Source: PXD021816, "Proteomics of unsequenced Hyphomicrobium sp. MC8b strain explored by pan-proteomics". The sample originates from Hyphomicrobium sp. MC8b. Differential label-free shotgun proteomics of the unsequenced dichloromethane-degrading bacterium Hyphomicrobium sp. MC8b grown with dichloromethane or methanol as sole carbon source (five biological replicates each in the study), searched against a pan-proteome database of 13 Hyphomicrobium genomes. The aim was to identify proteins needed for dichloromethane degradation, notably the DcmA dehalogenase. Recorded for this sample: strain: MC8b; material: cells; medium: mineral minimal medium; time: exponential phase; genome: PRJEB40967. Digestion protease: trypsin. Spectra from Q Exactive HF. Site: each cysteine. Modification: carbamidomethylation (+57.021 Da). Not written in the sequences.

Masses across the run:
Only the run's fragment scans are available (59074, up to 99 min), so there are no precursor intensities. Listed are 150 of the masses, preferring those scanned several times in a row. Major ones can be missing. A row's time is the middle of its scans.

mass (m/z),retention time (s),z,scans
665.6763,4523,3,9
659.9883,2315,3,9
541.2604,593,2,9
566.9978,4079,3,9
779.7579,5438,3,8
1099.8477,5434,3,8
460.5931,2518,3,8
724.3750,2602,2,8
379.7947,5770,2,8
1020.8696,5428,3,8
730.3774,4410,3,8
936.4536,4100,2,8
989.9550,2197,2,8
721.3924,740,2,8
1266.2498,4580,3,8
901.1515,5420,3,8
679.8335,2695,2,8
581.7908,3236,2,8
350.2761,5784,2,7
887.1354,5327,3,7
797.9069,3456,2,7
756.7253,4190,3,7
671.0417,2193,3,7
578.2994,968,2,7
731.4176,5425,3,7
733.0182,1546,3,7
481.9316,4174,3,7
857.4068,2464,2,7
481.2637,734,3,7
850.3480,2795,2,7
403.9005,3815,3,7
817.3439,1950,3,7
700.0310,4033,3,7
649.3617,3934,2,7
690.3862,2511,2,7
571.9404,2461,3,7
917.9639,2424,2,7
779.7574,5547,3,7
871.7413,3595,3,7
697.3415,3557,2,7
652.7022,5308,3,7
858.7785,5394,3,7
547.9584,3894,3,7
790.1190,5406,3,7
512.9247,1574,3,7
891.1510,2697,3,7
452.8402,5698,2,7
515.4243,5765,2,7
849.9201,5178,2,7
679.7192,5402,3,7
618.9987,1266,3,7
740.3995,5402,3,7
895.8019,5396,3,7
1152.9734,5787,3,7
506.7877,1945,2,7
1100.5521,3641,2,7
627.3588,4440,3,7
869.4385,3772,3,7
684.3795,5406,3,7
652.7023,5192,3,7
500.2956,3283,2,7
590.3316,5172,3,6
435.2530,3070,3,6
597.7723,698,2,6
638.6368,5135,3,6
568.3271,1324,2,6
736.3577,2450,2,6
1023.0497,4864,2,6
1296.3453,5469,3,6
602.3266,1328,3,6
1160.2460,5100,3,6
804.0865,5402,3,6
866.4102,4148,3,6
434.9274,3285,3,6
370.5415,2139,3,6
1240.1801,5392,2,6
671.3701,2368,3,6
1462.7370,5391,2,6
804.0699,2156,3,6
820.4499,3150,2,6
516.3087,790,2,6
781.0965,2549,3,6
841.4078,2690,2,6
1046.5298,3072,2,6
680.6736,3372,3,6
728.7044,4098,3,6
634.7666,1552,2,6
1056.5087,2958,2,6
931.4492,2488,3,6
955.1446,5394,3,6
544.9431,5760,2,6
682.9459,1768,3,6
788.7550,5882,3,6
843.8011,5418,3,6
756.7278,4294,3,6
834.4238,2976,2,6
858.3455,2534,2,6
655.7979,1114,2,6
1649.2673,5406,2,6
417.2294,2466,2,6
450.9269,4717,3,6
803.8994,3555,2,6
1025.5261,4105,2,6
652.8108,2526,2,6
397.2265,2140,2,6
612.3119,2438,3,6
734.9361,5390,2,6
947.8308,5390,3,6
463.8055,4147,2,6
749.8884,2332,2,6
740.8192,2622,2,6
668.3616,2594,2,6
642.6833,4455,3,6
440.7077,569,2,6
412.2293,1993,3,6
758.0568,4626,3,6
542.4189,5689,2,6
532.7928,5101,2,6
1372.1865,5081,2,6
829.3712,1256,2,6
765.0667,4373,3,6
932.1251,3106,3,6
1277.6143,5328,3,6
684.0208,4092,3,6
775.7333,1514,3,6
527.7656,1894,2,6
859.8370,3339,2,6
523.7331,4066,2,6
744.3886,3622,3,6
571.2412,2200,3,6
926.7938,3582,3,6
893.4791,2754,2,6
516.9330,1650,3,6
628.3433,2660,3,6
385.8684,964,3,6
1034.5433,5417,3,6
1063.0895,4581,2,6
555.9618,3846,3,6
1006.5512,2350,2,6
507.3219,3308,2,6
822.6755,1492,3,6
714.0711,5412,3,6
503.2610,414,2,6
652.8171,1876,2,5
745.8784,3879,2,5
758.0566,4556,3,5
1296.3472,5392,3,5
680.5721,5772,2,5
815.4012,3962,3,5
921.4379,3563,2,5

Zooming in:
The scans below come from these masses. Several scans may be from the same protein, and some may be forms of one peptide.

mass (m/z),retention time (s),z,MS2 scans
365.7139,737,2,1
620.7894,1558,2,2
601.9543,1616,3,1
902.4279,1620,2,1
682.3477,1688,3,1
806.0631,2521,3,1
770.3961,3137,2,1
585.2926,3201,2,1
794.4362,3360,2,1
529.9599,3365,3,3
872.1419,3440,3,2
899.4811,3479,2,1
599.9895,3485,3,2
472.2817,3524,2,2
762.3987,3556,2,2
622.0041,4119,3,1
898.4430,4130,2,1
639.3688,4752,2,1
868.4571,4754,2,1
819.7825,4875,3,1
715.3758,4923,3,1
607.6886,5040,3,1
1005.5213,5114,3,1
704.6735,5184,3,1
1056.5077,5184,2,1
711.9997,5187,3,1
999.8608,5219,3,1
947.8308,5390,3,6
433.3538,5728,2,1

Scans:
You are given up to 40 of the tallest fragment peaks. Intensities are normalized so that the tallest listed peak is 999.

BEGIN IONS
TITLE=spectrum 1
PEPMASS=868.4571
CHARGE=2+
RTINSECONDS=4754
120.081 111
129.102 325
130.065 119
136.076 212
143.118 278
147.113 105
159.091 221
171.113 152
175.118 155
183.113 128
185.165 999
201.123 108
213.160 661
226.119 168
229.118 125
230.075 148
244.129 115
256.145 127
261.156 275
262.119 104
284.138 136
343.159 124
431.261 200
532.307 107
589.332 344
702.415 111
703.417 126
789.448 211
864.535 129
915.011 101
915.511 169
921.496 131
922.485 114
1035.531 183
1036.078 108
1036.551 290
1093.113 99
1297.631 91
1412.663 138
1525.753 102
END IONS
Call: IVLDNFNMSLGTGLNK
ID confidence: high, 99%
From: Serine--glyoxylate aminotransferase (SAMN04488557_2637, A0A1I7NM13, Hyphomicrobium facile)
Fragment assignments: y1 147.11, y2 261.16, y4 431.26, y5 532.31, y6 589.33, y7 702.42, y8 789.45, b2 213.16, y1-18 129.10, y2-17 244.13, a2 185.17, internal-LG-28 143.12, internal-LG 171.11, internal-SL-18 183.11, internal-SL 201.12, internal-LD 229.12, internal-DN 230.08, internal-NF 262.12, internal-LDN 343.16, immonium F 120.08

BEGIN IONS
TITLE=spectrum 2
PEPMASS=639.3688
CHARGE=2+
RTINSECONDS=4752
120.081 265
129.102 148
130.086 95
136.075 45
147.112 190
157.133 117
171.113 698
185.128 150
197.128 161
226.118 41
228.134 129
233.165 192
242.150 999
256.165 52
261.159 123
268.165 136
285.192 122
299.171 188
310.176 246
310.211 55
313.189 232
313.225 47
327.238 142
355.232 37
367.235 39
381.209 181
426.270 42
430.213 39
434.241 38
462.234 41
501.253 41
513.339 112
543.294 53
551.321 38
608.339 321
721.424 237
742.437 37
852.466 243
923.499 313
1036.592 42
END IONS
Call: IGALAMIGGLAYK
ID confidence: medium, 80%
Alternative assignments: LGALAMLGGLAYK [very low, 15%]
From: DUF533 domain-containing protein (HYPDE_38133, N0B8D8, Hyphomicrobium denitrificans)
Fragment assignments (best match): y1 147.11, y2 310.18, y3 381.21, y5 551.32, y6 608.34, y7 721.42, y8 852.47, y9 923.50, y10 1036.59, b2 171.11, b3 242.15, b4 355.23, b5 426.27, y1-18 129.10, y1-17 130.09, a4 327.24, internal-AL-28 157.13, internal-AL 185.13, internal-IGG 228.13, internal-ALA 256.17, internal-GGLA 299.17, internal-GALA 313.19, immonium Y 136.08

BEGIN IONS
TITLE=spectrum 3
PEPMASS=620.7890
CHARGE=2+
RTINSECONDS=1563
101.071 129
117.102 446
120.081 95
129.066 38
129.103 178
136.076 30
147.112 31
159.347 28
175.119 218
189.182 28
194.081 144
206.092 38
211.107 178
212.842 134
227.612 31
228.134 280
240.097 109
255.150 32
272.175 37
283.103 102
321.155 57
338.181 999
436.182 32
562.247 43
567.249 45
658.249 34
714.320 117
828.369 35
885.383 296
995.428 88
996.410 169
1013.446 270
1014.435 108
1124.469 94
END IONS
Call: unknown

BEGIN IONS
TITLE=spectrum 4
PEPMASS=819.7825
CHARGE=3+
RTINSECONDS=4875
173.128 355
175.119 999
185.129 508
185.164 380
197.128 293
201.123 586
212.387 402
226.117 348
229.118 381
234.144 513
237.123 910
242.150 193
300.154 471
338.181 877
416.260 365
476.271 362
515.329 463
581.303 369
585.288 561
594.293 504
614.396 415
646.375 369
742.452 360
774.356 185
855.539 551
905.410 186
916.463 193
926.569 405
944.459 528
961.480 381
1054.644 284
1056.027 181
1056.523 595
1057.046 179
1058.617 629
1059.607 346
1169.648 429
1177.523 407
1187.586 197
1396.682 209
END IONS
Call: TYTDRHGLKDLVGELLGIELSK
ID confidence: low, 50%
Alternative assignments: TYTDRHGLKDLVGEILGIELSK [very low, 20%]; TYTDRHGLKDLVGEILGIEISK [very low, 20%]
From: Ribonuclease D (SAMN04488557_0278, A0A1I7MUC3, Hyphomicrobium facile)
Fragment assignments (best match): y2 234.14, y4 476.27, y6 646.38, y10 1058.62, b6 774.36, b8 944.46, b10 1187.59, b10^2 594.29, y21-18^2 1169.65, b10-18^2 585.29, a2 237.12, a8 916.46, internal-GEL 300.15

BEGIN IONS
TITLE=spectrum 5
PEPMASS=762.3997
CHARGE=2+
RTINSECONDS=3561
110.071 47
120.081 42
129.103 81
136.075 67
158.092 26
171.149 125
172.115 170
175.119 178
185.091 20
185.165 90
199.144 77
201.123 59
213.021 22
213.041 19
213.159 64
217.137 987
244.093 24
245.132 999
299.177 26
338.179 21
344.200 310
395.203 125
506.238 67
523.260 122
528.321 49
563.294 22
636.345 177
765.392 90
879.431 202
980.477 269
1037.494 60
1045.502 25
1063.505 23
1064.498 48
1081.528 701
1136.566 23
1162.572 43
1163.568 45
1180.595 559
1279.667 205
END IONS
Call: MLVVTTNEIQGYR
ID confidence: high, 99%
From: UPF0145 protein HYPDE_32738 (HYPDE_32738, N0BDK8, Hyphomicrobium denitrificans)
Fragment assignments: y1 175.12, y2 338.18, y3 395.20, y4 523.26, y5 636.35, y6 765.39, y7 879.43, y8 980.48, y9 1081.53, y10 1180.60, y11 1279.67, b2 245.13, b3 344.20, y1-17 158.09, y4-17 506.24, y9-18 1063.51, y9-17 1064.50, y10-18 1162.57, y10-17 1163.57, a2 217.14, internal-VV-28 171.15, internal-LV-28 185.17, internal-VV 199.14, internal-VT 201.12, internal-LV 213.16, internal-NE 244.09, immonium Y 136.08

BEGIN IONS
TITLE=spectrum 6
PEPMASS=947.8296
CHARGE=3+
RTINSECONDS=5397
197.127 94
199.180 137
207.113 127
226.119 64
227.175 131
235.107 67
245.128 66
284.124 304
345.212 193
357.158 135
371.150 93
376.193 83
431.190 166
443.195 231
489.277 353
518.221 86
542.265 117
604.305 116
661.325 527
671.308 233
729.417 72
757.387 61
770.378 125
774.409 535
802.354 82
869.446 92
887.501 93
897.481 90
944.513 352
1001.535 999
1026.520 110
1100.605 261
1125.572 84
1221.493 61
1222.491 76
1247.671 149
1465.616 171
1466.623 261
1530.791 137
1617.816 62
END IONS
Call: ILEPVMDVEVVSPGEFVGGIIGDINSR
ID confidence: high, 99%
From: Elongation factor G (fusA, N0B7G1, Hyphomicrobium denitrificans)
Fragment assignments: y3 376.19, y4 489.28, y5 604.31, y6 661.33, y7 774.41, y8 887.50, y9 944.51, y10 1001.54, y11 1100.61, y12 1247.67, y15 1530.79, y16 1617.82, b2 227.18, b8 897.48, b9 1026.52, y7-17 757.39, a2 199.18, internal-PV 197.13, internal-PGE 284.12, internal-PGEF 431.19, internal-PVMD 443.20, internal-PVMDV 542.27, internal-PVMDVE 671.31

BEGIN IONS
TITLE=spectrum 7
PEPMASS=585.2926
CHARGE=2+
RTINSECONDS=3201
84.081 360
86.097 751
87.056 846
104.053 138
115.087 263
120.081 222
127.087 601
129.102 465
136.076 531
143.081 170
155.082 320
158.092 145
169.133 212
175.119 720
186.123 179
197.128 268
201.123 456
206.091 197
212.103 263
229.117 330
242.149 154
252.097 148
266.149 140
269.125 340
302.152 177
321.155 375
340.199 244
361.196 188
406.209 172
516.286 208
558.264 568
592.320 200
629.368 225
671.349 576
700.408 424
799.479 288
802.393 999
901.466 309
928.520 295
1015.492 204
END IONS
Call: GPNVMLGYYR
ID confidence: high, 99%
From: Acylglycerophosphoethanolamine acyltransferase (HYPDE_36943, N0BG34, Hyphomicrobium denitrificans)
Fragment assignments: y1 175.12, y4 558.26, y5 671.35, y6 802.39, y7 901.47, y8 1015.49, b2 155.08, b3 269.13, y1-17 158.09, y2-17 321.16, b3-17 252.10, a2 127.09, internal-PN 212.10, internal-MLG 302.15, immonium L/I 86.10, immonium N 87.06, immonium M 104.05, immonium Y 136.08

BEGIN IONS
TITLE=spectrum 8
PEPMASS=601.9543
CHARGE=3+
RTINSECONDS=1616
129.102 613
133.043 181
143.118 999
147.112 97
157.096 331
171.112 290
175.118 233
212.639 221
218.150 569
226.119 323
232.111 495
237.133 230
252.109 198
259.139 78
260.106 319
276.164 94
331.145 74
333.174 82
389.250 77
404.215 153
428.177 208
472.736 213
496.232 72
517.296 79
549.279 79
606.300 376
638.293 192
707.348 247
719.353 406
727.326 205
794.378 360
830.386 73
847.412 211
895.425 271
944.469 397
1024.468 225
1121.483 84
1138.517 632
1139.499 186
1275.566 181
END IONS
Call: AVCVVHNETSTGCLTR
ID confidence: high, 99%
From: Serine--glyoxylate aminotransferase (SAMN04488557_2637, A0A1I7NM13, Hyphomicrobium facile)
Fragment assignments: y1 175.12, y2 276.16, y3 389.25, y4 549.28, y5 606.30, y6 707.35, y7 794.38, y8 895.43, y9 1024.47, y10 1138.52, y11 1275.57, y11^2 638.29, b2 171.11, b3 331.15, y2-17 259.14, y10-17 1121.48, a2 143.12, internal-VC-28 232.11, internal-VH 237.13, internal-HN 252.11, internal-VC 260.11, internal-CVVH 496.23, immonium C(cam) 133.04
Likely interfering peptide: GVTPQSDIADAK (2+, m/z 601.31): y1 147.11, b2 157.10, y2 218.15, y3 333.17, y4 404.22, y5 517.30, y7 719.35, y8 847.41, y9 944.47

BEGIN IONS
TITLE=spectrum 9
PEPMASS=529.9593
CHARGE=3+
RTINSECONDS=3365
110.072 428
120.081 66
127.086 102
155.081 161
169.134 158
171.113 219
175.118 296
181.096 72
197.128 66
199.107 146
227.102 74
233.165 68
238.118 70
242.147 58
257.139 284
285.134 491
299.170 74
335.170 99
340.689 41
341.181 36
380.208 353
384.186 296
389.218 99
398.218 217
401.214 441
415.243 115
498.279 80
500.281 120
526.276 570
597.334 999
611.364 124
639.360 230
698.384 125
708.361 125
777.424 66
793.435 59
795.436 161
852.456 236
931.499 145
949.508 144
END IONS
Call: HFLQIPGPTPVPER
ID confidence: high, 99%
From: Serine--glyoxylate aminotransferase (SAMN04488557_2637, A0A1I7NM13, Hyphomicrobium facile)
Fragment assignments: y1 175.12, y3 401.21, y4 500.28, y5 597.33, y5^2 299.17, y6 698.38, y7 795.44, y8 852.46, y9 949.51, b2 285.13, b3 398.22, b4 526.28, b5 639.36, b7 793.44, y3-17 384.19, y6-18^2 340.69, y6-17^2 341.18, y7-18 777.42, y7-18^2 389.22, y9-18 931.50, b3-18 380.21, a2 257.14, a4 498.28, a5 611.36, internal-PG-28 127.09, internal-PG 155.08, internal-PV-28 169.13, internal-PT-28 171.11, internal-PT-18 181.10, internal-PV 197.13, internal-PT 199.11, internal-PE 227.10, internal-LQ 242.15, immonium H 110.07, immonium F 120.08

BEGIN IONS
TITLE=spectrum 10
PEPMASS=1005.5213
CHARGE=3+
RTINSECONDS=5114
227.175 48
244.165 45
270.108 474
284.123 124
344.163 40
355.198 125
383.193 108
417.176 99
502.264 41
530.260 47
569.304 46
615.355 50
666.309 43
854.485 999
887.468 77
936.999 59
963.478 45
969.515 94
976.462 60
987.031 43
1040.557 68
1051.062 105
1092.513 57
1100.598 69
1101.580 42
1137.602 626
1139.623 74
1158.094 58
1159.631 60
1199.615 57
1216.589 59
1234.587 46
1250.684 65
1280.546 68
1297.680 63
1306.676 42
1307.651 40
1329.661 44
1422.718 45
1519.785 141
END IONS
Call: ILEPVM[+15.9949]DVEVVSPGEFVGGIIGDINSRR picked at isotope +1
ID confidence: medium, 80%
Alternative assignments: ILEP[+15.9949]VMDVEVVSPGEFVGGIIGDINSRR picked at isotope +1 [very low, 10%]
From: Elongation factor G (fusA, N0B7G1, Hyphomicrobium denitrificans)
Fragment assignments (best match): y10 1100.60, y17^2 887.47, y18^2 937.00, y20^2 1051.06, y22^2 1158.09, y25^2 1329.66, b2 227.18, y11-18 1139.62, y25-64^2 1297.68

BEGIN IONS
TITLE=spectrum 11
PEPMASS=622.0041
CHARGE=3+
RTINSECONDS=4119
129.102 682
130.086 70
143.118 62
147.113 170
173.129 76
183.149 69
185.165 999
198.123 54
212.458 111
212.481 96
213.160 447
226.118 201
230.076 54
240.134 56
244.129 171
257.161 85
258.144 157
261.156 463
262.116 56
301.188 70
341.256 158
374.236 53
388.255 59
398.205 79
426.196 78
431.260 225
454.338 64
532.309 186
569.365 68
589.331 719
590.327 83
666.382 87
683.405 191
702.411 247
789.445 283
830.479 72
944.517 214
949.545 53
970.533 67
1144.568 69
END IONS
Against scan 1, this peptide measures about 128.09 Da heavier. The peaks in common include scan 1's y1, y2, y4, y5, y6, y7 and y8. Shifted by that mass: scan 1's b2 to 341.26 (b3 here).
Call: KIVLDNFNMSLGTGLNK
ID confidence: high, 99%
From: Serine--glyoxylate aminotransferase (SAMN04488557_2637, A0A1I7NM13, Hyphomicrobium facile)
Fragment assignments: y1 147.11, y2 261.16, y3 374.24, y4 431.26, y5 532.31, y6 589.33, y7 702.41, y8 789.45, b3 341.26, b4 454.34, b5 569.37, b6 683.41, b7 830.48, b8 944.52, y1-18 129.10, y1-17 130.09, y2-17 244.13, y5-17^2 258.14, b6-17 666.38, b10-18 1144.57, internal-IV-28 185.17, internal-IV 213.16, internal-DN 230.08, internal-NF 262.12

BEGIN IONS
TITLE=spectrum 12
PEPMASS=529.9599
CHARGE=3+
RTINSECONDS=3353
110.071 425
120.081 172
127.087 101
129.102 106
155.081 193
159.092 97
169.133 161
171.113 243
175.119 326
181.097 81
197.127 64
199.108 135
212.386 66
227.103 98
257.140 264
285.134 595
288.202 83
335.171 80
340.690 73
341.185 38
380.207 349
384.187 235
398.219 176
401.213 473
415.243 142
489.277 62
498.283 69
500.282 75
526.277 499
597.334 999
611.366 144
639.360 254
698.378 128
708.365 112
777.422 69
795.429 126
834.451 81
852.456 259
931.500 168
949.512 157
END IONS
The same precursor as scan 9 and at about the same time. The peaks in common include scan 9's y1, y3, y4, y5, y6, y7, y8 and y9.
Call: HFLQIPGPTPVPER
ID confidence: high, 99%
From: Serine--glyoxylate aminotransferase (SAMN04488557_2637, A0A1I7NM13, Hyphomicrobium facile)
Fragment assignments: y1 175.12, y3 401.21, y4 500.28, y5 597.33, y6 698.38, y7 795.43, y8 852.46, y9 949.51, b2 285.13, b3 398.22, b4 526.28, b5 639.36, y3-17 384.19, y6-18^2 340.69, y6-17^2 341.19, y7-18 777.42, y8-18 834.45, y9-18 931.50, b3-18 380.21, a2 257.14, a4 498.28, a5 611.37, internal-PG-28 127.09, internal-PG 155.08, internal-PV-28 169.13, internal-PT-28 171.11, internal-PT-18 181.10, internal-PV 197.13, internal-PT 199.11, internal-PE 227.10, immonium H 110.07, immonium F 120.08

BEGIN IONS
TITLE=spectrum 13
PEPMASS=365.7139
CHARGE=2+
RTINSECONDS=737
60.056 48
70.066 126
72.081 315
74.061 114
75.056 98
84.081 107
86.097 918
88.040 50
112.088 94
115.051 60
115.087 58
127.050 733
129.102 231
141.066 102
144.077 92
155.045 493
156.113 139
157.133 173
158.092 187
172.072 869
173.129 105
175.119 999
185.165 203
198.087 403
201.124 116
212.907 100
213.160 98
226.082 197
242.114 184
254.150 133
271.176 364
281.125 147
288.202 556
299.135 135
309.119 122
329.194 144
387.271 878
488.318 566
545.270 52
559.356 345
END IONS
Call: GNATVIR
ID confidence: fairly high, 90%
From: Elongation factor G (fusA, N0B7G1, Hyphomicrobium denitrificans)
Fragment assignments: y1 175.12, y2 288.20, y3 387.27, y4 488.32, y5 559.36, b2 172.07, y1-17 158.09, y2-17 271.18, b2-17 155.05, b3-17 226.08, a2 144.08, internal-TV-28 173.13, internal-VI-28 185.17, internal-TV 201.12, internal-VI 213.16, immonium V 72.08, immonium T 74.06, immonium L/I 86.10, immonium R-17 112.09

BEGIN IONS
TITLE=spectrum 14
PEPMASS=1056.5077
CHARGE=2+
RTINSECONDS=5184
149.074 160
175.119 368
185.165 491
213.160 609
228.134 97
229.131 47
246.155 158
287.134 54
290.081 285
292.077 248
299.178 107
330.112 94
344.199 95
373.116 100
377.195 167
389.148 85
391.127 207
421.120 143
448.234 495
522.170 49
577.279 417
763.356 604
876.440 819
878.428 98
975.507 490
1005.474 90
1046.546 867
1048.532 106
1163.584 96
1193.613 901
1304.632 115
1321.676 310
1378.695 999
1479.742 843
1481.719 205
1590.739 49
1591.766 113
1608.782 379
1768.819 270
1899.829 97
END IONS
Call: VLMCETGQFAVLWEAMAR
ID confidence: high, 99%
From: Serine--glyoxylate aminotransferase (SAMN04488557_2637, A0A1I7NM13, Hyphomicrobium facile)
Fragment assignments: y1 175.12, y2 246.16, y3 377.20, y4 448.23, y5 577.28, y6 763.36, y7 876.44, y8 975.51, y9 1046.55, y10 1193.61, y11 1321.68, y12 1378.70, y13 1479.74, y14 1608.78, y15 1768.82, b2 213.16, b3 344.20, y2-17 229.13, y14-17 1591.77, a2 185.17, internal-TGQ 287.13, internal-CE 290.08, internal-MC 292.08, internal-CET-18 373.12, internal-CET 391.13, internal-MCE 421.12, internal-MCET 522.17

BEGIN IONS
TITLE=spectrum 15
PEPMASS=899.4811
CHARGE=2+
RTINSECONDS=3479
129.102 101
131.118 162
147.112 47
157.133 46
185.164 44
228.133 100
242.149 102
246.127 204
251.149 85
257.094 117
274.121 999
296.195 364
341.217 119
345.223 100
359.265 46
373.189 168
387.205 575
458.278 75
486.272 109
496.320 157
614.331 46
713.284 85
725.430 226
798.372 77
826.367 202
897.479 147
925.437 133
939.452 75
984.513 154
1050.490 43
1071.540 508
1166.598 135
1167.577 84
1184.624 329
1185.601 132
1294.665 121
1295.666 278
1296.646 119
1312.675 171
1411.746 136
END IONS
Call: LCLVQLSSGDGTAHLVK
ID confidence: high, 99%
From: Ribonuclease D (SAMN04488557_0278, A0A1I7MUC3, Hyphomicrobium facile)
Fragment assignments: y1 147.11, y3 359.27, y4 496.32, y7 725.43, y9 897.48, y10 984.51, y11 1071.54, y12 1184.62, y13 1312.68, y14 1411.75, b2 274.12, b3 387.21, b4 486.27, b5 614.33, y1-18 129.10, y13-18 1294.67, y13-17 1295.67, a2 246.13, a4 458.28, internal-VQ 228.13, internal-QL 242.15, internal-HL 251.15, internal-LVQ 341.22, internal-CLV 373.19

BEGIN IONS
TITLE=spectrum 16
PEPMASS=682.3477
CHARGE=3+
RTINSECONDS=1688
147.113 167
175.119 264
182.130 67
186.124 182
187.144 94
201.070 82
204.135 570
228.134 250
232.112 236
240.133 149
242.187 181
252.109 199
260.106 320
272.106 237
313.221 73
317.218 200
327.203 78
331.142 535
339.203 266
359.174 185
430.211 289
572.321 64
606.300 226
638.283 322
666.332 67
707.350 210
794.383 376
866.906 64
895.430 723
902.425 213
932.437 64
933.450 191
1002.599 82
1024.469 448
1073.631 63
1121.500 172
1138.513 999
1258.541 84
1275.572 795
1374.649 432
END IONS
Against scan 8, the neutral mass is about 241.18 Da heavier. Shared peaks include scan 8's y5, y6, y7, y8, y9, y10, y11 and y11^2. Moved by the same mass: that scan's b3 to 572.32 (b5 here).
Call: IKAVCVVHNETSTGCLTR
ID confidence: high, 99%
From: Serine--glyoxylate aminotransferase (SAMN04488557_2637, A0A1I7NM13, Hyphomicrobium facile)
Fragment assignments: y1 175.12, y5 606.30, y6 707.35, y7 794.38, y8 895.43, y9 1024.47, y10 1138.51, y11 1275.57, y11^2 638.28, y12 1374.65, y15^2 866.91, y16^2 902.43, b2 242.19, b3 313.22, b5 572.32, y3-18^2 186.12, y10-17 1121.50, y11-17 1258.54, internal-VC-28 232.11, internal-HN 252.11, internal-VC 260.11, internal-AVC 331.14, internal-VCV 359.17, internal-AVCV 430.21

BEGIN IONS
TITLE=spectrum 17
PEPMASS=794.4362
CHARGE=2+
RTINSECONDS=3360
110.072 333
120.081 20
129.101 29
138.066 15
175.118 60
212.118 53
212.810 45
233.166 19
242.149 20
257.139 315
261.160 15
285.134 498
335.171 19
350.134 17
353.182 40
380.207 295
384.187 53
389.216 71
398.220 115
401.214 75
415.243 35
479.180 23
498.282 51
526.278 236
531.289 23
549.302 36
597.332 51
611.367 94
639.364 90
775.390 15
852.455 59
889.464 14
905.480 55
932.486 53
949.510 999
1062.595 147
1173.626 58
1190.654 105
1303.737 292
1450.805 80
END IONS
The same neutral mass as scan 12, at another charge and at about the same time. The peaks in common include that scan's b3, b4, b5, y1, y3, y5, y8 and y9.
Call: HFLQIPGPTPVPER
ID confidence: high, 99%
From: Serine--glyoxylate aminotransferase (SAMN04488557_2637, A0A1I7NM13, Hyphomicrobium facile)
Fragment assignments: y1 175.12, y3 401.21, y5 597.33, y8 852.46, y9 949.51, y10 1062.60, y11 1190.65, y12 1303.74, y13 1450.81, b2 285.13, b3 398.22, b4 526.28, b5 639.36, y3-17 384.19, y7-18^2 389.22, y9-17 932.49, y11-17 1173.63, b3-18 380.21, a2 257.14, a4 498.28, a5 611.37, internal-FL-28 233.17, internal-LQ 242.15, internal-FL 261.16, internal-PGPT 353.18, internal-PGPTPV 549.30, immonium H 110.07, immonium F 120.08

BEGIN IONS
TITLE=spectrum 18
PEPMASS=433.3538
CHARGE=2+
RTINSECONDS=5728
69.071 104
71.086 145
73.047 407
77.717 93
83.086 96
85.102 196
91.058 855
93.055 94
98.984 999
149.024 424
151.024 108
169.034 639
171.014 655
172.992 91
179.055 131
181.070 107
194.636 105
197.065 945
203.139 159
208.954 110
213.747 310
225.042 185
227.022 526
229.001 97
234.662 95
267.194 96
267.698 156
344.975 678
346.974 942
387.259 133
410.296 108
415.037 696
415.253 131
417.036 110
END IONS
Call: no confident match

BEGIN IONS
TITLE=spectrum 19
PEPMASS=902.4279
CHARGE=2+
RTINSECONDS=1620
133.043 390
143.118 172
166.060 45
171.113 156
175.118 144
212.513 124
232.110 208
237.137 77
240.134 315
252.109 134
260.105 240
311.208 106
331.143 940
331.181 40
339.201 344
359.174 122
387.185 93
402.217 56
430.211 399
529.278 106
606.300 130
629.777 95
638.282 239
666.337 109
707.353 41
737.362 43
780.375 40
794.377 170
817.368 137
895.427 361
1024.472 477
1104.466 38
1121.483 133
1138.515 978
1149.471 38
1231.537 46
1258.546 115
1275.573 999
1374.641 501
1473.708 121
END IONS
The same neutral mass as scan 8, at another charge and at about the same time. Shared peaks include scan 8's y5, y6, y7, y8, y9, y10, y11 and y11^2.
Call: AVCVVHNETSTGCLTR
ID confidence: high, 99%
From: Serine--glyoxylate aminotransferase (SAMN04488557_2637, A0A1I7NM13, Hyphomicrobium facile)
Fragment assignments: y1 175.12, y5 606.30, y6 707.35, y7 794.38, y8 895.43, y9 1024.47, y10 1138.52, y11 1275.57, y11^2 638.28, y12 1374.64, y13 1473.71, y13^2 737.36, y14^2 817.37, b2 171.11, b3 331.14, b4 430.21, b5 529.28, b6 666.34, b7 780.38, y10-17 1121.48, y11-17 1258.55, y11-17^2 629.78, a2 143.12, a4 402.22, internal-VC-28 232.11, internal-HN 252.11, internal-VC 260.11, internal-VCV 359.17, immonium C(cam) 133.04

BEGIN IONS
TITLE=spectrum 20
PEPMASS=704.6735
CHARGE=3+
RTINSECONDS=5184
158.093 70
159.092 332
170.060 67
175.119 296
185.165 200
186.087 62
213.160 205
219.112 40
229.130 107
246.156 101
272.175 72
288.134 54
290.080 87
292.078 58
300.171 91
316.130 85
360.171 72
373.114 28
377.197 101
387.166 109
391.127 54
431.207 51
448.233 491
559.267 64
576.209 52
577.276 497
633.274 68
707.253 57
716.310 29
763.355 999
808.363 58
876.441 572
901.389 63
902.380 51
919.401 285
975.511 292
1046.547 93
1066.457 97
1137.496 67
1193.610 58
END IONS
Same neutral mass as scan 14, in a different charge state and at about the same time. Shared peaks include scan 14's y3, y4, y5, y6, y7, y8, y9 and y10.
Call: VLMCETGQFAVLWEAMAR
ID confidence: high, 99%
From: Serine--glyoxylate aminotransferase (SAMN04488557_2637, A0A1I7NM13, Hyphomicrobium facile)
Fragment assignments: y1 175.12, y2 246.16, y3 377.20, y4 448.23, y5 577.28, y6 763.36, y7 876.44, y8 975.51, y9 1046.55, y10 1193.61, b2 213.16, b5 633.27, b8 919.40, b10 1137.50, y1-17 158.09, y2-17 229.13, y3-17 360.17, y4-17 431.21, y5-18 559.27, b6-18 716.31, b8-18 901.39, b8-17 902.38, a2 185.17, internal-GQ 186.09, internal-FA 219.11, internal-LW-28 272.18, internal-WE-28 288.13, internal-CE 290.08, internal-MC 292.08, internal-LW 300.17, internal-WE 316.13, internal-WEA 387.17, internal-CET 391.13, immonium W 159.09

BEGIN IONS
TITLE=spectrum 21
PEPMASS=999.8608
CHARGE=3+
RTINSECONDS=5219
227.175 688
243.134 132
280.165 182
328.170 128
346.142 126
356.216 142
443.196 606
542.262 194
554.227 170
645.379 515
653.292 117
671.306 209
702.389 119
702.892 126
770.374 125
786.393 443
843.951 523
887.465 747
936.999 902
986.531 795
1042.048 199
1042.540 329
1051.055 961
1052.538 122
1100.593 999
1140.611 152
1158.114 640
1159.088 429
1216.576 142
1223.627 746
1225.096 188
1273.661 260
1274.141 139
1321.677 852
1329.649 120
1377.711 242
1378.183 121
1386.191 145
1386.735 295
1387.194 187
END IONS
Call: ILEPVMDVEVVSPGEFVGGIIGDINSRR
ID confidence: fairly high, 90%
From: Elongation factor G (fusA, N0B7G1, Hyphomicrobium denitrificans)
Fragment assignments: y5 645.38, y13^2 702.39, y16^2 843.95, y17^2 887.47, y18^2 937.00, y19^2 986.53, y20^2 1051.06, y21^2 1100.59, y22^2 1158.11, y23^2 1223.63, y25^2 1321.68, y26^2 1386.19, b2 227.18, b3 356.22, y11-17 1140.61, y13-17 1386.74, y20-18^2 1042.05, y20-17^2 1042.54, y26-17^2 1377.71, internal-LE 243.13, internal-PVM 328.17, internal-VMD 346.14, internal-PVMD 443.20, internal-PVMDV 542.26, internal-PVMDVE 671.31, y13^2+i 702.89

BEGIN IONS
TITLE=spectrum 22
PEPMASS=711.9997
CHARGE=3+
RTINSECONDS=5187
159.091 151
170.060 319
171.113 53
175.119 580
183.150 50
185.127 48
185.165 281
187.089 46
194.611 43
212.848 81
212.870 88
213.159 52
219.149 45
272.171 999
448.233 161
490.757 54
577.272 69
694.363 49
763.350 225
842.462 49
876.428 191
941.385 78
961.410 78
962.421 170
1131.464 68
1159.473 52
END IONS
Call: VLMCETGQFAVLWEAMAR with a sodium ion in place of a proton (+21.982 Da) (unlocalised)
ID confidence: low, 40%
From: Serine--glyoxylate aminotransferase (SAMN04488557_2637, A0A1I7NM13, Hyphomicrobium facile), if the peptide is right
Fragment assignments: y1 175.12, y4 448.23, y5 577.27, y6 763.35, y7 876.43, y16^2 961.41, b2 213.16, b8 941.39, b10 1159.47, a2 185.17, internal-AV 171.11, immonium W 159.09

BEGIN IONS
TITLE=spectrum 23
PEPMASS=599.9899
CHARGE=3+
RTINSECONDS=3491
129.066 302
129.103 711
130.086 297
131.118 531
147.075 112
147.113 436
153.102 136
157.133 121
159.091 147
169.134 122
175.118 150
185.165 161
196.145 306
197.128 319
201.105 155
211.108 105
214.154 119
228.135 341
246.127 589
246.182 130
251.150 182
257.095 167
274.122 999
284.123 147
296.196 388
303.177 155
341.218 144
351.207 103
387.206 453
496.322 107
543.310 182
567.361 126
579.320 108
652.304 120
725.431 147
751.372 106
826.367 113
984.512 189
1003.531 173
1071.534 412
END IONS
Same neutral mass as scan 15, in a different charge state and at about the same time. The peaks in common include that scan's b2, b3, y1, y4, y7, y10 and y11.
Call: LCLVQLSSGDGTAHLVK
ID confidence: high, 99%
From: Ribonuclease D (SAMN04488557_0278, A0A1I7MUC3, Hyphomicrobium facile)
Fragment assignments: y1 147.11, y2 246.18, y4 496.32, y5 567.36, y7 725.43, y10 984.51, y11 1071.53, b2 274.12, b3 387.21, y1-18 129.10, y1-17 130.09, a2 246.13, internal-LVQ 341.22

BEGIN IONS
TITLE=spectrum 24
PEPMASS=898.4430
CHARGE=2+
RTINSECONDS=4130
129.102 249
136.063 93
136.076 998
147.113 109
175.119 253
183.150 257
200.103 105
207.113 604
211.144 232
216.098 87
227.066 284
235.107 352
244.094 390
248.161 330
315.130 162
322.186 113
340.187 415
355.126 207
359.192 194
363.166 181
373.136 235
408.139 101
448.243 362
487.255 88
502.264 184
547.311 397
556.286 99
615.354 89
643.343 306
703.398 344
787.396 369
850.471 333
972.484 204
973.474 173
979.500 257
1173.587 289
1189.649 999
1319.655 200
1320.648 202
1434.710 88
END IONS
Call: YAQDEPLQ[+0.9840]FGVVAETK
ID confidence: high, 99%
From: Dihydropteroate synthase-related protein (SAMN04488557_2998, A0A1I7NRA1, Hyphomicrobium facile)
Fragment assignments: y1 147.11, y2 248.16, y4 448.24, y5 547.31, y7 703.40, y8 850.47, y9 979.50, y11 1189.65, b2 235.11, b3 363.17, y1-18 129.10, y3-18 359.19, a2 207.11, internal-PL-28 183.15, internal-AQ 200.10, internal-PL 211.14, internal-QD-28 216.10, internal-QD 244.09, internal-AQD 315.13, internal-EPL 340.19, internal-QDE-18 355.13, internal-QDE 373.14, internal-PLQ[+0.9840]F 487.26, internal-PLQ[+0.9840]FGV 643.34, immonium Y 136.08

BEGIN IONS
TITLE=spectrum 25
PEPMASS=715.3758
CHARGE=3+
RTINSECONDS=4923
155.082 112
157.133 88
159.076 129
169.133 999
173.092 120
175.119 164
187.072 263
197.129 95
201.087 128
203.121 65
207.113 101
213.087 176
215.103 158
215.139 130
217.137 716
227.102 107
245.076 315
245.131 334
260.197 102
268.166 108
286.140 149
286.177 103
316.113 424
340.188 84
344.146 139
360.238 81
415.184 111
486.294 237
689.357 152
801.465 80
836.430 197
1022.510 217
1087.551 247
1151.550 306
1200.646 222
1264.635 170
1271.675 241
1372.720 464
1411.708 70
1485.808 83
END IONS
Call: none found
Several fragments fit a peptide of similar m/z: GEVAYGASFIEWFAEEGKR (3+, m/z 716.01): y1 175.12, b2 187.07, b3 286.14, y3 360.24, y6 689.36, y7 836.43, y8 1022.51, y9 1151.55, y10 1264.64, y11 1411.71

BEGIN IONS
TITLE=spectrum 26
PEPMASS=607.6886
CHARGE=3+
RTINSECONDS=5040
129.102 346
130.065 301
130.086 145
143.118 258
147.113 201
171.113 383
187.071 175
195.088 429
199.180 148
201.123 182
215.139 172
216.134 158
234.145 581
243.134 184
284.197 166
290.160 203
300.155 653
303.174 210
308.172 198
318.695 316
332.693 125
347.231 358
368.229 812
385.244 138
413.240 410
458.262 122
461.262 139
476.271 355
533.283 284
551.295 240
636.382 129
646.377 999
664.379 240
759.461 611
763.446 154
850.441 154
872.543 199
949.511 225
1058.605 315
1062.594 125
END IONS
Call: HGLKDLVGELLGIELSK
ID confidence: low, 55%
Alternative assignments: HGLKDLVGEILGIELSK [very low, 20%]; HGLKDLVGEILGIEISK [very low, 20%]
From: Ribonuclease D (SAMN04488557_0278, A0A1I7MUC3, Hyphomicrobium facile)
Fragment assignments (best match): y1 147.11, y2 234.15, y3 347.23, y4 476.27, y6 646.38, y7 759.46, y8 872.54, y10 1058.61, b2 195.09, b3 308.17, b5 551.30, b6 664.38, b6^2 332.69, b7 763.45, b9 949.51, b10 1062.59, y1-18 129.10, y1-17 130.09, y2-18 216.13, y4-18 458.26, b3-18 290.16, b5-18 533.28, a6 636.38, internal-GL-28 143.12, internal-GL 171.11, internal-GE 187.07, internal-LS 201.12, internal-EL-28 215.14, internal-EL 243.13, internal-LLG 284.20, internal-GEL 300.16, internal-GELL 413.24

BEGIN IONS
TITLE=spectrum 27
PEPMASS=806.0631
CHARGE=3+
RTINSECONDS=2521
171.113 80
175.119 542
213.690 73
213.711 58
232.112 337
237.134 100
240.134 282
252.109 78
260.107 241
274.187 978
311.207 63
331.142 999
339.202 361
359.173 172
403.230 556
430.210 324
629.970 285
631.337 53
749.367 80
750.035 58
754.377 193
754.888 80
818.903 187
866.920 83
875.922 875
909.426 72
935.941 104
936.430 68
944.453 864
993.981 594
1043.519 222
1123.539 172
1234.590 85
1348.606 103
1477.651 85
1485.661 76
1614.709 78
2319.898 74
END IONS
Relative to scan 19, the neutral mass is about 612.33 Da heavier. Recurring here: scan 19's b2, b3, b4 and y1. Shifted by that mass, divided by the ion's charge: scan 19's y11^2 to 944.45 (y16^2 here), y13^2 to 1043.52 (y18^2 here), y14^2 to 1123.54 (y19^2 here).
Call: AVCVVHNETSTGCLTRLDEVR
ID confidence: high, 99%
From: Serine--glyoxylate aminotransferase (SAMN04488557_2637, A0A1I7NM13, Hyphomicrobium facile)
Fragment assignments: y1 175.12, y2 274.19, y3 403.23, y5 631.34, y13^2 754.38, y14^2 818.90, y15^2 875.92, y16^2 944.45, y17^2 993.98, y18^2 1043.52, y19^2 1123.54, b2 171.11, b3 331.14, b4 430.21, b8 909.43, y15-18^2 866.92, y16-17^2 935.94, internal-VC-28 232.11, internal-VH 237.13, internal-HN 252.11, internal-VC 260.11, internal-VCV 359.17

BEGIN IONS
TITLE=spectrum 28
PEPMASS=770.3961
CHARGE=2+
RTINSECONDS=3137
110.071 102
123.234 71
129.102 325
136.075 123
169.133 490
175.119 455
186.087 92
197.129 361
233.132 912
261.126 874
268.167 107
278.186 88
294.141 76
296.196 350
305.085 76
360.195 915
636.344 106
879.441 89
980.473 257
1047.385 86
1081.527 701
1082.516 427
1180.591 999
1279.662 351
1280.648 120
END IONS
Relative to scan 5, the neutral mass is about 15.99 Da heavier. Shared peaks include that scan's y1, y5, y8, y9, y10 and y11. Moved by the same mass: scan 5's b2 to 261.13, b3 to 360.20.
Call: M[+15.9949]LVVTTNEIQGYR
ID confidence: high, 99%
From: UPF0145 protein HYPDE_32738 (HYPDE_32738, N0BDK8, Hyphomicrobium denitrificans)
Fragment assignments: y1 175.12, y5 636.34, y8 980.47, y9 1081.53, y10 1180.59, y11 1279.66, b2 261.13, b3 360.20, b2-64 197.13, b3-64 296.20, a2 233.13, internal-QG 186.09, immonium Y 136.08

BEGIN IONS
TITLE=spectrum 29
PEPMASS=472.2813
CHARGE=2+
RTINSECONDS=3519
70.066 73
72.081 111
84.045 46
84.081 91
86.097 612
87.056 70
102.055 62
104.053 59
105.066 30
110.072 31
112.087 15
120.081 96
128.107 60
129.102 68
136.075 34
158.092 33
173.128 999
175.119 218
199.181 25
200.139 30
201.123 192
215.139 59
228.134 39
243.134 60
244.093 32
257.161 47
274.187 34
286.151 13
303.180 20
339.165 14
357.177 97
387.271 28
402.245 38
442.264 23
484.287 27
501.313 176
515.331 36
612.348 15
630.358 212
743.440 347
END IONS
Call: SILENIVR
ID confidence: high, 99%
From: DUF533 domain-containing protein (HYPDE_38133, N0B8D8, Hyphomicrobium denitrificans)
Fragment assignments: y1 175.12, y2 274.19, y3 387.27, y4 501.31, y5 630.36, y6 743.44, b2 201.12, y1-17 158.09, y2-17 257.16, y4-17 484.29, y5-18 612.35, a2 173.13, internal-NI-28 200.14, internal-LE-28 215.14, internal-NI 228.13, internal-LE 243.13, internal-EN 244.09, internal-LEN-18 339.17, internal-LEN 357.18, immonium V 72.08, immonium E-18 84.05, immonium L/I 86.10, immonium N 87.06, immonium E 102.06, immonium R-17 112.09

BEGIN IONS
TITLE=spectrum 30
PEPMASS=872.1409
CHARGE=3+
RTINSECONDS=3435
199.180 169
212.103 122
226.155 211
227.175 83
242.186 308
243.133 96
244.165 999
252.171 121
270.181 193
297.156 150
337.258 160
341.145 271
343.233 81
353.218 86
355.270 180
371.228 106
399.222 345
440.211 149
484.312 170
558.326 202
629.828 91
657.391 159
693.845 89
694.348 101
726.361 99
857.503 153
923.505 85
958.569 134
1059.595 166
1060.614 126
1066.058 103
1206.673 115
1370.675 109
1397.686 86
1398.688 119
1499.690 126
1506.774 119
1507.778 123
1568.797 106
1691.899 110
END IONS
Call: not identified

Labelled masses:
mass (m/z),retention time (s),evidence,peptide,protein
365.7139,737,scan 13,GNATVIR,fusA
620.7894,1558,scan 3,unassigned,-
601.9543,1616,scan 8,AVCVVHNETSTGCLTR,Serine--glyoxylate aminotransferase (A0A1I7NM13)
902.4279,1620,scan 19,AVCVVHNETSTGCLTR,Serine--glyoxylate aminotransferase (A0A1I7NM13)
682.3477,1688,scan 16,IKAVCVVHNETSTGCLTR,Serine--glyoxylate aminotransferase (A0A1I7NM13)
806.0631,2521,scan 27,AVCVVHNETSTGCLTRLDEVR,Serine--glyoxylate aminotransferase (A0A1I7NM13)
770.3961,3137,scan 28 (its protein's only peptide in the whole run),M[+15.9949]LVVTTNEIQGYR,UPF0145 protein HYPDE_32738 (N0BDK8) (rests on one peptide)
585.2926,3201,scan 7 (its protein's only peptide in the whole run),GPNVMLGYYR,Acylglycerophosphoethanolamine acyltransferase (N0BG34) (rests on one peptide)
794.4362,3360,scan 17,HFLQIPGPTPVPER,Serine--glyoxylate aminotransferase (A0A1I7NM13)
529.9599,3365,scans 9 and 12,HFLQIPGPTPVPER,Serine--glyoxylate aminotransferase (A0A1I7NM13)
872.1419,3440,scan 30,unassigned,-
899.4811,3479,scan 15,LCLVQLSSGDGTAHLVK,Ribonuclease D (A0A1I7MUC3)
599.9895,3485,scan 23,LCLVQLSSGDGTAHLVK,Ribonuclease D (A0A1I7MUC3)
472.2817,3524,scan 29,SILENIVR,DUF533 domain-containing protein (N0B8D8)
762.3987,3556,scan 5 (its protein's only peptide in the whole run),MLVVTTNEIQGYR,UPF0145 protein HYPDE_32738 (N0BDK8) (rests on one peptide)
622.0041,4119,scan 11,KIVLDNFNMSLGTGLNK,Serine--glyoxylate aminotransferase (A0A1I7NM13)
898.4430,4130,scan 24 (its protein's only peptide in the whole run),YAQDEPLQ[+0.9840]FGVVAETK,Dihydropteroate synthase-related protein (A0A1I7NRA1) (rests on one peptide)
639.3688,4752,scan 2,IGALAMIGGLAYK (I or L uncertain),DUF533 domain-containing protein (N0B8D8)
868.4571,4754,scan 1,IVLDNFNMSLGTGLNK,Serine--glyoxylate aminotransferase (A0A1I7NM13)
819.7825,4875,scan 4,TYTDRHGLKDLVGELLGIELSK (I or L uncertain),Ribonuclease D (A0A1I7MUC3)
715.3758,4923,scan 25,unassigned,-
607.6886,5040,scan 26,HGLKDLVGELLGIELSK (I or L uncertain),Ribonuclease D (A0A1I7MUC3)
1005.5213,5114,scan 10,ILEPVM[+15.9949]DVEVVSPGEFVGGIIGDINSRR picked at isotope +1 (site uncertain),fusA
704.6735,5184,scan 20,VLMCETGQFAVLWEAMAR,Serine--glyoxylate aminotransferase (A0A1I7NM13)
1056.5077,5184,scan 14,VLMCETGQFAVLWEAMAR,Serine--glyoxylate aminotransferase (A0A1I7NM13)
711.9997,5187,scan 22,VLMCETGQFAVLWEAMAR with a sodium ion in place of a proton (+21.982 Da) (unlocalised) (only a guess),"Serine--glyoxylate aminotransferase (A0A1I7NM13), if the peptide is right"
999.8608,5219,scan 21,ILEPVMDVEVVSPGEFVGGIIGDINSRR,fusA
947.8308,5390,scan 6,ILEPVMDVEVVSPGEFVGGIIGDINSR,fusA
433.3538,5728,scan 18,unassigned,-

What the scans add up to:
- Scans 1, 8, 9, 11, 12, 14, 16, 17, 19, 20 and 27: 7 peptides of Serine--glyoxylate aminotransferase (SAMN04488557_2637, A0A1I7NM13, Hyphomicrobium facile). These scans cover residues 11-24, 87-104, 138-160 and 323-339 of its 400 residues. Scan 22 may belong here too.
- Scans 2 and 29: 2 peptides of DUF533 domain-containing protein (HYPDE_38133, N0B8D8, Hyphomicrobium denitrificans). These scans cover residues 25-32 and 225-237 of its 386 residues.
- Scans 4, 15, 23 and 26: 3 peptides of Ribonuclease D (SAMN04488557_0278, A0A1I7MUC3, Hyphomicrobium facile). These scans cover residues 39-55 and 112-133 of its 206 residues.
- Scans 6, 10, 13 and 21: 3 peptides of Elongation factor G (fusA, N0B7G1, Hyphomicrobium denitrificans). These scans cover residues 605-632 and 642-648 of its 696 residues.